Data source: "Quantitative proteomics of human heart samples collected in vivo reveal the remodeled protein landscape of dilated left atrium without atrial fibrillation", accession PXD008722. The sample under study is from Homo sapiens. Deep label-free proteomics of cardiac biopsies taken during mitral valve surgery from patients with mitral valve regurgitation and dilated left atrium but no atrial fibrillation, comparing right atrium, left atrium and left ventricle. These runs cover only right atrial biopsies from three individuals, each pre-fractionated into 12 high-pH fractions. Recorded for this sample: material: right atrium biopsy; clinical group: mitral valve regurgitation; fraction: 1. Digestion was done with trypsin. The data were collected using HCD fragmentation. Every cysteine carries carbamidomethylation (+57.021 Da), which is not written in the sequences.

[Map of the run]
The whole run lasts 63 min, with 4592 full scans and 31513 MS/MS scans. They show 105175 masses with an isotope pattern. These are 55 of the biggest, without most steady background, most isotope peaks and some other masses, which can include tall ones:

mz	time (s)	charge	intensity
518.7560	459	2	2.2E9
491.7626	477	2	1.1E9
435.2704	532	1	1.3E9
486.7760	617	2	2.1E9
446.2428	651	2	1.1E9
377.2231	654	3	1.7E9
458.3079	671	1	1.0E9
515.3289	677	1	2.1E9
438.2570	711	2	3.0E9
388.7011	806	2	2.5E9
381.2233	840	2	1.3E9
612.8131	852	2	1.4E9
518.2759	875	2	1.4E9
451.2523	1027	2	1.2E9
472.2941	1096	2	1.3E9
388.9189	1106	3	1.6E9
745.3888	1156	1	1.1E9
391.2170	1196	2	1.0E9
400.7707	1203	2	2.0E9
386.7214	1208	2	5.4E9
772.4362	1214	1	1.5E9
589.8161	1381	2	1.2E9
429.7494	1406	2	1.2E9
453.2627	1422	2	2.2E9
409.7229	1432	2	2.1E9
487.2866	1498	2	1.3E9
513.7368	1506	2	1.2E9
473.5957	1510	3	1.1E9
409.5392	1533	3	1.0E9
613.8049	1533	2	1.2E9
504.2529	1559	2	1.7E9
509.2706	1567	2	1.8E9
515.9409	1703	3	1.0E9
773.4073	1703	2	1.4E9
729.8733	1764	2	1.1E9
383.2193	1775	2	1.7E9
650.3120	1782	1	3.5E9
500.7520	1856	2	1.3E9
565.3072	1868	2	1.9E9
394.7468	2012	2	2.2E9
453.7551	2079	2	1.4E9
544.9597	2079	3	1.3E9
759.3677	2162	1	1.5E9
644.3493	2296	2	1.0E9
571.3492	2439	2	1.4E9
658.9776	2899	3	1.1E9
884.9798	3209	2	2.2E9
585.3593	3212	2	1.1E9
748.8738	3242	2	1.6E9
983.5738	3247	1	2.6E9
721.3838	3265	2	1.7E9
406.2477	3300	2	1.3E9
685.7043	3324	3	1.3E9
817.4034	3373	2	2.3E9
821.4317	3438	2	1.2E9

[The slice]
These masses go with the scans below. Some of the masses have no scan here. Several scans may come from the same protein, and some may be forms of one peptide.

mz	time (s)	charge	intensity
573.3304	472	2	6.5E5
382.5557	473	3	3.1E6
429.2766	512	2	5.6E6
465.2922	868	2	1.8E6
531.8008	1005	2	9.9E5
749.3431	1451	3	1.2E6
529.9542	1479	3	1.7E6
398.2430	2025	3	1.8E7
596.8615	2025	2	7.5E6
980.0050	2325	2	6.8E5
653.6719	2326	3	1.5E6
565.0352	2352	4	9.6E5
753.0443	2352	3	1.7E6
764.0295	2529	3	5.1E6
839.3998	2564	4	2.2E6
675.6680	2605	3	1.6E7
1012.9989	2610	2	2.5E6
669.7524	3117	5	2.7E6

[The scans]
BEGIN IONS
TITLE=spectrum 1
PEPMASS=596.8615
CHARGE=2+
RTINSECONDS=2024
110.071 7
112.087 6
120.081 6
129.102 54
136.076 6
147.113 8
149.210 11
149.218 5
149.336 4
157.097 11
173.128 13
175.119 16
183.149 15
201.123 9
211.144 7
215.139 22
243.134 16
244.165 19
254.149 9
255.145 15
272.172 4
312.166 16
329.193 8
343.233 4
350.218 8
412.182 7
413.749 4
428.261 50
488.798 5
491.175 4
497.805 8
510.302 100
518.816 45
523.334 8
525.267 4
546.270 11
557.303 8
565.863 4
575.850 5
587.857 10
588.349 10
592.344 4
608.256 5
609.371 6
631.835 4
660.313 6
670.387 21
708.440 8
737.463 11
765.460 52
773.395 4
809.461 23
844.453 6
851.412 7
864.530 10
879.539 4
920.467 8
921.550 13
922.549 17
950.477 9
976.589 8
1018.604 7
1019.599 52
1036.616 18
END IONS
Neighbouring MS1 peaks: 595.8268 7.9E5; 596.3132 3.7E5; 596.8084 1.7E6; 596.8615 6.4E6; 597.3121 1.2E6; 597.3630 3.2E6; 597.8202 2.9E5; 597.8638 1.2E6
Annotation:
* 112.09 = immonium R-NH3
* 129.10 = a2
* 157.10 = b2
* 175.12 = y1
* 183.15 = int PI-CO
* 211.14 = int PI
* 215.14 = int LE-CO
* 243.13 = int LE
* 254.15 = b3
* 255.15 = y2-NH3
* 272.17 = y2
* 312.17 = y3-NH3
* 329.19 = y3
* 413.75 = y7++
* 428.26 = y4
* 510.30 = y9-NH3++
* 518.82 = y9++
* 523.33 = b5
* 557.30 = y5
* 587.86 = precursor-H2O++
* 588.35 = precursor-NH3++
* 609.37 = int PIRLE
* 670.39 = y6
* 708.44 = int PIRLEV
* 737.46 = a7
* 765.46 = b7
* 809.46 = y7-NH3
* 864.53 = b8
* 921.55 = b9
* 922.55 = y8-NH3
* 1018.60 = b10
* 1019.60 = y9-NH3
* 1036.62 = y9
Leading candidate: GVPIRLEVGPR
Assignment confidence: 99%
Apparently also in the isolation window: ATVFLNPAACK (2+, m/z 596.31): y1 147.11, y5 546.27, y6 660.31, y7 773.40, y8 920.47

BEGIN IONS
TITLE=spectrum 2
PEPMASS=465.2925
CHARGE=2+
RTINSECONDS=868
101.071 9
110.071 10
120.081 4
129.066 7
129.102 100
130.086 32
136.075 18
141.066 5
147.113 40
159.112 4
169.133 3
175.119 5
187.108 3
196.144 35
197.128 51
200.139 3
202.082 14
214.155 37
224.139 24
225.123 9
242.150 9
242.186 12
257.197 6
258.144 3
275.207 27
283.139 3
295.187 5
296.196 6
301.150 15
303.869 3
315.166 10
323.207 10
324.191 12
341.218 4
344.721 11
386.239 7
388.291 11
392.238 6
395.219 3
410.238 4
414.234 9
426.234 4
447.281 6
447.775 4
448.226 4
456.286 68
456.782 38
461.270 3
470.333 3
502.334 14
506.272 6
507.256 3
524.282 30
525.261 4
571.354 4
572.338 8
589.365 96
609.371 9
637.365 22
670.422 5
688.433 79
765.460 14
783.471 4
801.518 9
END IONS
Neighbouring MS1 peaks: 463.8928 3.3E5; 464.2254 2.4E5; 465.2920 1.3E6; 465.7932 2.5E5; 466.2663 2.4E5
Annotation:
* 101.07 = a1
* 129.10 = y1-H2O
* 130.09 = y1-NH3
* 147.11 = y1
* 159.11 = int VS-CO
* 187.11 = int VS
* 202.08 = int SN
* 214.16 = a2
* 224.14 = b2-H2O
* 225.12 = b2-NH3
* 242.15 = b2
* 242.19 = int LK
* 257.20 = y2-H2O
* 275.21 = y2
* 283.14 = int VSN-H2O
* 295.19 = y5++
* 301.15 = int VSN
* 315.17 = int SNL
* 323.21 = b3-H2O
* 324.19 = b3-NH3
* 341.22 = b3
* 344.72 = y6++
* 388.29 = y3
* 392.24 = b7++
* 410.24 = b4-H2O
* 414.23 = int LVSN
* 456.29 = precursor-H2O++
* 456.78 = precursor-NH3++
* 502.33 = y4
* 524.28 = b5-H2O
* 525.26 = b5-NH3
* 571.35 = y5-H2O
* 572.34 = y5-NH3
* 589.37 = y5
* 637.37 = b6-H2O
* 670.42 = y6-H2O
* 688.43 = y6
* 765.46 = b7-H2O
* 783.47 = b7
* 801.52 = y7
Leading candidate: QLVSNLKK
Assignment confidence: 99%

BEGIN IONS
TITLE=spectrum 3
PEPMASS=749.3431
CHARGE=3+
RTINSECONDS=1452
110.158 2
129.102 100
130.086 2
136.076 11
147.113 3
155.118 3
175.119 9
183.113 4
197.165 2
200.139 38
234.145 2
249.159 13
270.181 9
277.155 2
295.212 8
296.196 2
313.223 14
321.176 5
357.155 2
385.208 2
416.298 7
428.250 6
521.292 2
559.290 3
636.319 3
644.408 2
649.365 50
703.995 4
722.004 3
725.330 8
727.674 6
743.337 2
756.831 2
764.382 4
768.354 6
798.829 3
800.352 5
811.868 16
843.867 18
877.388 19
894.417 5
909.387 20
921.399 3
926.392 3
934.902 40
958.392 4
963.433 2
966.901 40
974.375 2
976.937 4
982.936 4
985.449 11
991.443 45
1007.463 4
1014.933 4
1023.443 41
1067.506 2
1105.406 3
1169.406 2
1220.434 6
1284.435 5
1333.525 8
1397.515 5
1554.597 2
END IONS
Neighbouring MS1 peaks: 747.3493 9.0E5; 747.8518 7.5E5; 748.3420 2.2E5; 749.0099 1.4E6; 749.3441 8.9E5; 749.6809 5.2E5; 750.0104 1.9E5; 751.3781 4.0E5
Annotation:
* 136.08 = immonium Y
* 175.12 = y1
* 183.11 = b2-NH3
* 200.14 = b2
* 249.16 = int LY-CO
* 277.16 = int LY
* 295.21 = b3-H2O
* 296.20 = b3-NH3
* 313.22 = b3
* 428.25 = b4
* 559.29 = b5
* 649.37 = y5
* 725.33 = y18+++
* 727.67 = precursor-CH4SO+++
* 743.34 = precursor-NH3+++
* 756.83 = y12++
* 768.35 = y13-CH4SO++
* 798.83 = b14++
* 800.35 = y13++
* 811.87 = y14-CH4SO++
* 843.87 = y14++
* 877.39 = y15-CH4SO++
* 909.39 = y15++
* 934.90 = y16-CH4SO++
* 958.39 = y16-NH3++
* 966.90 = y16++
* 991.44 = y17-CH4SO++
* 1014.93 = y17-NH3++
* 1023.44 = y17++
Leading candidate: AKIDMSSNNGCM[+15.9949]RDPTLYR via the M+1 peak
Assignment confidence: 99%

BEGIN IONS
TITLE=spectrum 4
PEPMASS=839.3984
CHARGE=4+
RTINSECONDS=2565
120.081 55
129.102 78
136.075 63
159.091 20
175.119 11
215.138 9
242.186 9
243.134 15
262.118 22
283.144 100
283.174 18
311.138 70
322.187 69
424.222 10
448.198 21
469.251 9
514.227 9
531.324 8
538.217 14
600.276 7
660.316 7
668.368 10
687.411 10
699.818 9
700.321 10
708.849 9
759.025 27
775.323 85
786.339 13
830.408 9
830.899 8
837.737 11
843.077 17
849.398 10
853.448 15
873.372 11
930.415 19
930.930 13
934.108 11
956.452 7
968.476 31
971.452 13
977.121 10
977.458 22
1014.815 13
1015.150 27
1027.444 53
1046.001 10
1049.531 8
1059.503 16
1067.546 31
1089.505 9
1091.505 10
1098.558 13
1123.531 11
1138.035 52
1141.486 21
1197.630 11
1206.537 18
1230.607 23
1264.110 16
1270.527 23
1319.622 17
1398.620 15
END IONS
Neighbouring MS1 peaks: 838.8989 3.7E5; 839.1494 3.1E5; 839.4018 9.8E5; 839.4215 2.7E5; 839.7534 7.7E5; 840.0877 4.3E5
Annotation:
* 120.08 = immonium F
* 136.08 = immonium Y
* 175.12 = y1
* 215.14 = int IE-CO
* 243.13 = int IE
* 283.14 = a2
* 283.17 = int PGK
* 311.14 = b2
* 322.19 = y2
* 424.22 = b3
* 514.23 = y9++
* 600.28 = y4
* 699.82 = y12++
* 700.32 = y12++ M+1
* 786.34 = y6
* 843.08 = y23+++
* 873.37 = y7
* 934.11 = y26+++
* 971.45 = y17-NH3++
* 977.12 = y27+++
* 977.46 = y27+++ M+1
* 1014.82 = y28+++
* 1015.15 = y28+++ M+1
* 1027.44 = y9
* 1091.51 = b10-NH3
* 1141.49 = y10
* 1264.11 = y23++
* 1270.53 = y11
* 1319.62 = y24-H2O++
* 1398.62 = y12
Leading candidate: FYIEGSEPGKQGTVYAQVKENPGSGEYDFR via the M+2 peak
Assignment confidence: 70%
Alternatives: FYIEGSEPGKQGTVYAQ[+0.9840]VKENPGSGEYDFR via the M+1 peak [15%]
The 1 Da shift has two readings: isotope or deamidation.

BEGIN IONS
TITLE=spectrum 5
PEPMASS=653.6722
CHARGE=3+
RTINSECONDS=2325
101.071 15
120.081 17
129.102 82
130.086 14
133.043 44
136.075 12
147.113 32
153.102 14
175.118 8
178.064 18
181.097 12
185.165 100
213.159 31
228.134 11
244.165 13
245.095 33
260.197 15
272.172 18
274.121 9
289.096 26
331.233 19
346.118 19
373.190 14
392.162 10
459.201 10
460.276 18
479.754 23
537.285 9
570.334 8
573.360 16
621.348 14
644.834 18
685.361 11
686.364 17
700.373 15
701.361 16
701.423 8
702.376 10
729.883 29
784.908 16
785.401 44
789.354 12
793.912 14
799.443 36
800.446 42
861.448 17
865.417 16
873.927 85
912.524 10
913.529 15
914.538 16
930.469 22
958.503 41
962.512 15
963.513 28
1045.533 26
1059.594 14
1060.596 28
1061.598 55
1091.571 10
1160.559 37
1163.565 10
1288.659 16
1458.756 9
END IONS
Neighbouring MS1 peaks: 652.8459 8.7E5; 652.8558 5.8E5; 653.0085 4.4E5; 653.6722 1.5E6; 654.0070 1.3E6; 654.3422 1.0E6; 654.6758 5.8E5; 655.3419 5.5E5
Annotation:
* 101.07 = immonium Q
* 129.10 = y1-H2O
* 130.09 = y1-NH3
* 133.04 = immonium C(cam)
* 147.11 = y1
* 185.17 = a2
* 213.16 = b2
* 260.20 = y2
* 274.12 = int LC
* 289.10 = int CQ
* 331.23 = y3
* 346.12 = int CQG
* 373.19 = b3
* 459.20 = int LCQG
* 460.28 = y4
* 479.75 = y8++
* 573.36 = y5
* 644.83 = y11++
* 701.42 = y6
* 729.88 = y13++
* 784.91 = y14-H2O++
* 785.40 = y14-NH3++
* 793.91 = y14++
* 799.44 = b7
* 861.45 = y7
* 865.42 = y15-NH3++
* 873.93 = y15++
* 930.47 = y16++
* 958.50 = y8
* 1045.53 = y9
* 1160.56 = y10
* 1288.66 = y11
* 1458.76 = y13
Leading candidate: VLCQGLKDSPCQLEALK
Assignment confidence: 99%
Apparently also in the isolation window: PM[+15.9949]FIVNTNVPR (2+, m/z 652.34): y1 175.12, b2 245.10, y2 272.17, b3 392.16, y6 700.37, y8 912.52, y9 1059.59

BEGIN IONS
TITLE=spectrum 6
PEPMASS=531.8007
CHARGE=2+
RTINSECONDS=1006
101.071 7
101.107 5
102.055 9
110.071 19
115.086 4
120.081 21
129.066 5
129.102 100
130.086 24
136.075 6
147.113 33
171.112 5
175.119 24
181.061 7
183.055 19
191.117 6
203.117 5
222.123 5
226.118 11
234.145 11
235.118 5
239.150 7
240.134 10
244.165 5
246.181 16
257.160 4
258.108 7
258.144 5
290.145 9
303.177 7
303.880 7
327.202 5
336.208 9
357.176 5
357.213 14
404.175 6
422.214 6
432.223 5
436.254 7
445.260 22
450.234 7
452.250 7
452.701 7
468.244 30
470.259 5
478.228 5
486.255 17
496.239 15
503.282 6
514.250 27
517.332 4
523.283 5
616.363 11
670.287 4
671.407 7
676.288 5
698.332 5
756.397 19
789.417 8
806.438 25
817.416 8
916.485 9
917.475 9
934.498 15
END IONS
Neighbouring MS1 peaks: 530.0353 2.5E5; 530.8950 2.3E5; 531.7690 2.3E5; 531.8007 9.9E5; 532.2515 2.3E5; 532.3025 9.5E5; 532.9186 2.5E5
Annotation:
* 101.07 = immonium Q
* 101.11 = a1
* 102.06 = immonium E
* 129.10 = y1-H2O
* 130.09 = y1-NH3
* 147.11 = y1
* 239.15 = b2-H2O
* 240.13 = b2-NH3
* 246.18 = y2
* 257.16 = b2
* 357.18 = int QEV
* 357.21 = y3-H2O
* 432.22 = int QW[+3.9949]L
* 450.23 = b7-NH3++
* 470.26 = int LQEV
* 486.26 = y4-NH3
* 503.28 = y4
* 523.28 = precursor-NH3++
* 616.36 = y5
* 789.42 = y6-NH3
* 806.44 = y6
* 817.42 = b6
* 916.49 = b7
* 917.48 = y7-NH3
* 934.50 = y7
Leading candidate: KQW[+3.9949]LQEVK
Assignment confidence: 90%

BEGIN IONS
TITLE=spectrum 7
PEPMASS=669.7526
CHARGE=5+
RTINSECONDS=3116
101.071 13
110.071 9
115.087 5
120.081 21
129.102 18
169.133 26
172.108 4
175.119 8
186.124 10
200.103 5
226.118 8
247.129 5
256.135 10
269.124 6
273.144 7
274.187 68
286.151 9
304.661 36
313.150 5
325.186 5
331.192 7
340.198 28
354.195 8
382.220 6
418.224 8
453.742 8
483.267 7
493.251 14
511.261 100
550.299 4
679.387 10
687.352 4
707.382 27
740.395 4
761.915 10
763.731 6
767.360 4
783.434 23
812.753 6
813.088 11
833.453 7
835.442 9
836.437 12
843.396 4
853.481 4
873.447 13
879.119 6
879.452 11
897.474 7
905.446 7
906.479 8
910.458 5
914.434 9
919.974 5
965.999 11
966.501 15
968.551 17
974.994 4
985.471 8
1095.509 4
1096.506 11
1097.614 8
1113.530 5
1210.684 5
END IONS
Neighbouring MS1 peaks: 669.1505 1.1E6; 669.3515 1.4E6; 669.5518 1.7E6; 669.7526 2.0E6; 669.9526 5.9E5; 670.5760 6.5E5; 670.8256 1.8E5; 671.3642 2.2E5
Annotation:
* 101.07 = immonium Q
* 110.07 = immonium H
* 120.08 = immonium F
* 172.11 = int QA-CO
* 175.12 = y1
* 186.12 = int GK
* 200.10 = int QA
* 226.12 = int PQ
* 247.13 = b4-H2O++
* 256.14 = b4++
* 269.12 = b2-NH3
* 274.19 = y2
* 286.15 = b2
* 304.66 = b5++
* 313.15 = int PSQ
* 325.19 = int QPV
* 354.20 = b6++
* 382.22 = int RPQ
* 418.22 = b7++
* 453.74 = b8++
* 483.27 = a4
* 493.25 = b4-H2O
* 511.26 = b4
* 550.30 = int PQPVQ
* 679.39 = a6
* 707.38 = b6
* 761.92 = y14++
* 763.73 = y22+++
* 783.43 = y7
* 812.75 = y23+++
* 813.09 = y23+++ M+1
* 835.44 = b7
* 836.44 = y24+++
* 879.12 = y25+++
* 879.45 = y25+++ M+1
* 897.47 = y17++
* 906.48 = b8
* 910.46 = b17++
* 966.00 = y18++
* 966.50 = y18++ M+1
* 968.55 = y9
* 1210.68 = y11
Leading candidate: ERPQPVQAFSSALHEAAPSQLEGKLPSPDVR via the M+3 peak
Assignment confidence: 99%

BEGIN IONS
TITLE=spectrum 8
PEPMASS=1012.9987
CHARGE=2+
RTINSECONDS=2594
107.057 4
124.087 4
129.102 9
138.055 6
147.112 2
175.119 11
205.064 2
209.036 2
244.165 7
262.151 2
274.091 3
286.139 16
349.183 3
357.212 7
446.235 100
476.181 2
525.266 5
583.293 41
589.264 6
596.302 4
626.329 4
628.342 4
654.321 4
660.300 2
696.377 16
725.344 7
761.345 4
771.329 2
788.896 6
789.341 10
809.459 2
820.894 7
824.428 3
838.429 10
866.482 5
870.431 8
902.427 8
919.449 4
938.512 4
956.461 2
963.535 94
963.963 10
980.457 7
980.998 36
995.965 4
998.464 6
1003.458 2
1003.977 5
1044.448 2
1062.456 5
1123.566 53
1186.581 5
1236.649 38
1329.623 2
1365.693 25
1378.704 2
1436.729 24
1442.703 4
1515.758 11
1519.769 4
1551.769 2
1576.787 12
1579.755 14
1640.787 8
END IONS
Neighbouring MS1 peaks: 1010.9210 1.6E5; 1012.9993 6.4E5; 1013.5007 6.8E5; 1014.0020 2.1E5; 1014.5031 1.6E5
Annotation:
* 175.12 = y1
* 205.06 = int GM[+15.9949]
* 262.15 = y2
* 286.14 = b3
* 349.18 = y3
* 446.24 = y4
* 525.27 = b6-CH4SO
* 583.29 = y5
* 589.26 = b6
* 596.30 = b7-CH4SO
* 660.30 = b7
* 696.38 = y6
* 725.34 = b8-CH4SO
* 761.35 = a8
* 771.33 = b8-H2O
* 788.90 = y15-CH4SO++
* 789.34 = b8
* 809.46 = y7
* 820.89 = y15++
* 838.43 = y16-CH4SO++
* 866.48 = y8
* 870.43 = y16++
* 902.43 = b9
* 956.46 = y18++
* 963.54 = y9
* 981.00 = precursor-CH4SO++
* 998.46 = b10-CH4SO
* 1044.45 = b10-H2O
* 1062.46 = b10
* 1123.57 = y10
* 1236.65 = y11
* 1329.62 = b13
* 1365.69 = y12
* 1378.70 = b14-CH4SO
* 1436.73 = y13
* 1442.70 = b14
* 1515.76 = b15-CH4SO
* 1519.77 = y14-CH4SO
* 1551.77 = a15
* 1576.79 = y15-CH4SO
* 1579.76 = b15
* 1640.79 = y15
Leading candidate: LGDVGM[+15.9949]AELCPGLLHPSSR
Assignment confidence: 99%

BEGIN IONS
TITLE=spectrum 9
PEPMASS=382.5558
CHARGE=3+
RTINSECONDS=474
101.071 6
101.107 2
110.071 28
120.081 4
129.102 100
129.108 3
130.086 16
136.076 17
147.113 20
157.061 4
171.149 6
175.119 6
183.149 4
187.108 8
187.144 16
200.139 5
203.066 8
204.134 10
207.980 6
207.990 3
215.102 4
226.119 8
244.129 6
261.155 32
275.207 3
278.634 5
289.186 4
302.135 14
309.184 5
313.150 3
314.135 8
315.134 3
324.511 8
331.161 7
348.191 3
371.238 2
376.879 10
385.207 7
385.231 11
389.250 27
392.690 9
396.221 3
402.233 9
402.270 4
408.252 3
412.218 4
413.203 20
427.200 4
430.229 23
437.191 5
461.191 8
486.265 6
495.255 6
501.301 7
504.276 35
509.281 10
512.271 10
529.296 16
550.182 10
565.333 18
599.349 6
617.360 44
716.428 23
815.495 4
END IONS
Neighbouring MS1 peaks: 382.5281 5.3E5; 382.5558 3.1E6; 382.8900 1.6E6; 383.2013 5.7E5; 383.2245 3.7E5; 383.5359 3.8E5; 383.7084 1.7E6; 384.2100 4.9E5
Annotation:
* 101.11 = a1
* 129.10 = y1-H2O
* 130.09 = y1-NH3
* 147.11 = y1
* 187.11 = y2-NH3
* 203.07 = int SD
* 204.13 = y2
* 215.10 = int DV
* 244.13 = y3-NH3
* 261.16 = y3
* 302.14 = int SDV
* 309.18 = y6++
* 313.15 = b3-H2O
* 314.14 = b3-NH3
* 331.16 = b3
* 371.24 = y4-H2O
* 376.88 = precursor-NH3+++
* 389.25 = y4
* 402.23 = a4
* 408.25 = y8++
* 412.22 = b4-H2O
* 413.20 = b4-NH3
* 430.23 = b4
* 486.27 = y5-H2O
* 501.30 = a5
* 504.28 = y5
* 509.28 = y10++
* 512.27 = b5-NH3
* 529.30 = b5
* 599.35 = y6-H2O
* 617.36 = y6
* 716.43 = y7
* 815.50 = y8
Leading candidate: KSDVVLDKGGK
Assignment confidence: 99%

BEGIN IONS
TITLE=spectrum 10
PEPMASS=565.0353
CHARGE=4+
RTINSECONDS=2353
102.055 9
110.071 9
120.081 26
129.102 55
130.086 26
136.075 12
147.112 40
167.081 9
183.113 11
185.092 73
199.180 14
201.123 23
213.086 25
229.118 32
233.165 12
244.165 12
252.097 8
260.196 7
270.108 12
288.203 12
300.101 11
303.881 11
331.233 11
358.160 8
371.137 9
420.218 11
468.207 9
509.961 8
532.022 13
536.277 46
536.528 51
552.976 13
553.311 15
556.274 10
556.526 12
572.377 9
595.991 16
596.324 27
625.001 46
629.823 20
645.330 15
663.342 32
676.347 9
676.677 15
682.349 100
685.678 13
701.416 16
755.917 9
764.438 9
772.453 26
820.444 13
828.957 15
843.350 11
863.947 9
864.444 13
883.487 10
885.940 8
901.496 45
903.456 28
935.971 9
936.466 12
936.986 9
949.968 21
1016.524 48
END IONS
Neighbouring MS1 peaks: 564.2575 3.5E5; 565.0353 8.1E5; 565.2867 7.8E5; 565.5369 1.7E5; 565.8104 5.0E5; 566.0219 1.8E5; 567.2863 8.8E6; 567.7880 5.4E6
Annotation:
* 102.06 = immonium E
* 120.08 = immonium F
* 129.10 = y1-H2O
* 130.09 = y1-NH3
* 147.11 = y1
* 185.09 = a2
* 213.09 = b2
* 252.10 = b3-H2O
* 270.11 = b3
* 509.96 = y14+++
* 536.28 = y20++++
* 536.53 = y20++++ M+1
* 552.98 = y15+++
* 553.31 = y15+++ M+1
* 595.99 = y16+++
* 596.32 = y16+++ M+1
* 625.00 = y17+++
* 663.34 = y18+++
* 682.35 = y19+++
* 764.44 = y14++
* 820.44 = y15-NH3++
* 828.96 = y15++
Leading candidate: DPGDSEELTRFPGLRGPTGQK
Assignment confidence: 90%

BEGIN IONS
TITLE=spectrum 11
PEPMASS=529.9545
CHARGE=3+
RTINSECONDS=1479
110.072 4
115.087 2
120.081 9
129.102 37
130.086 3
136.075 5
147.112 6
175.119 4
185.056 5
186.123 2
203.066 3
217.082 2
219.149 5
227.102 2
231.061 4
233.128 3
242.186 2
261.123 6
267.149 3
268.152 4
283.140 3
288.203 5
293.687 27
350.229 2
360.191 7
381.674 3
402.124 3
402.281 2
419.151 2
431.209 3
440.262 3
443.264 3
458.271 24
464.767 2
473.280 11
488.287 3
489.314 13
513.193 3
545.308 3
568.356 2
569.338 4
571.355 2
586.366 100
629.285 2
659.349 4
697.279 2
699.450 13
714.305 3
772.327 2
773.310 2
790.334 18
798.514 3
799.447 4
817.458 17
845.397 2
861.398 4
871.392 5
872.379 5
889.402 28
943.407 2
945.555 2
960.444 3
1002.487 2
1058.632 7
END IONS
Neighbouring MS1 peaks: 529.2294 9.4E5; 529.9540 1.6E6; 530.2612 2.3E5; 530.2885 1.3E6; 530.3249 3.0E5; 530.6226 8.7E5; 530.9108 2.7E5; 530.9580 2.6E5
Annotation:
* 129.10 = y1-H2O
* 130.09 = y1-NH3
* 136.08 = immonium Y
* 147.11 = y1
* 186.12 = int GK
* 203.07 = a2
* 231.06 = b2
* 233.13 = int PY-CO
* 261.12 = int PY
* 293.69 = y5++
* 350.23 = y6++
* 360.19 = int PYV
* 402.12 = b4
* 402.28 = y3
* 440.26 = int PSVR
* 488.29 = int KPYV
* 489.31 = y4
* 513.19 = b5-NH3
* 568.36 = y5-H2O
* 569.34 = y5-NH3
* 586.37 = y5
* 699.45 = y6
* 772.33 = b7-H2O
* 773.31 = b7-NH3
* 790.33 = b7
* 798.51 = y7
* 871.39 = b8-H2O
* 872.38 = b8-NH3
* 889.40 = b8
* 1002.49 = b9
* 1058.63 = y9
Leading candidate: DDNGKPYVLPSVRK
Assignment confidence: 99%

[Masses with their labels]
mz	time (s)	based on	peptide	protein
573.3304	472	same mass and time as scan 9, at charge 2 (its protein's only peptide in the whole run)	KSDVVLDKGGK	C15orf40 (rests on one peptide)
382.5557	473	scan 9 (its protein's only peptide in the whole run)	KSDVVLDKGGK	C15orf40 (rests on one peptide)
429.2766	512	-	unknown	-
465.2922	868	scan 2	QLVSNLKK	GOT2
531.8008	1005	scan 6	KQW[+3.9949]LQEVK	GOT2
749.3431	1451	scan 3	AKIDMSSNNGCM[+15.9949]RDPTLYR via the M+1 peak	EPRS1
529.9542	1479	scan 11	DDNGKPYVLPSVRK	GOT2
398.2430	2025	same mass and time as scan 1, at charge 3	GVPIRLEVGPR	EPRS1
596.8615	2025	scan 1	GVPIRLEVGPR	EPRS1
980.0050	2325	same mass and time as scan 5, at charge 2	VLCQGLKDSPCQLEALK	RNH1
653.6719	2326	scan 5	VLCQGLKDSPCQLEALK	RNH1
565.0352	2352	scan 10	DPGDSEELTRFPGLRGPTGQK	C1orf198
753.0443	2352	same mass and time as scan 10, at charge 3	DPGDSEELTRFPGLRGPTGQK	C1orf198
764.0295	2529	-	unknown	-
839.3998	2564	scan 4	FYIEGSEPGKQGTVYAQVKENPGSGEYDFR via the M+2 peak (uncertain)	TIMM21
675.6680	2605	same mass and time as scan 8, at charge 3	LGDVGM[+15.9949]AELCPGLLHPSSR	RNH1
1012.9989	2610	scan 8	LGDVGM[+15.9949]AELCPGLLHPSSR	RNH1
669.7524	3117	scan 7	ERPQPVQAFSSALHEAAPSQLEGKLPSPDVR via the M+3 peak	C1orf198

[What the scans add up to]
- Scans 1 and 3: 2 peptides of Bifunctional glutamate/proline--tRNA ligase (EPRS1, P07814). These scans cover residues 340-358 and 1362-1372 of its 1512 residues.
- Scans 2, 6 and 11: 3 peptides of Aspartate aminotransferase, mitochondrial (GOT2, P00505). These scans cover residues 69-82, 338-345 and 357-364 of its 430 residues.
- Scans 5 and 8: 2 peptides of Ribonuclease inhibitor (RNH1, P13489). These scans cover residues 189-205 and 239-257 of its 461 residues.
- Scans 7 and 10: 2 peptides of Uncharacterized protein C1orf198 (C1orf198, Q9H425). These scans cover residues 84-104 and 263-293 of its 327 residues.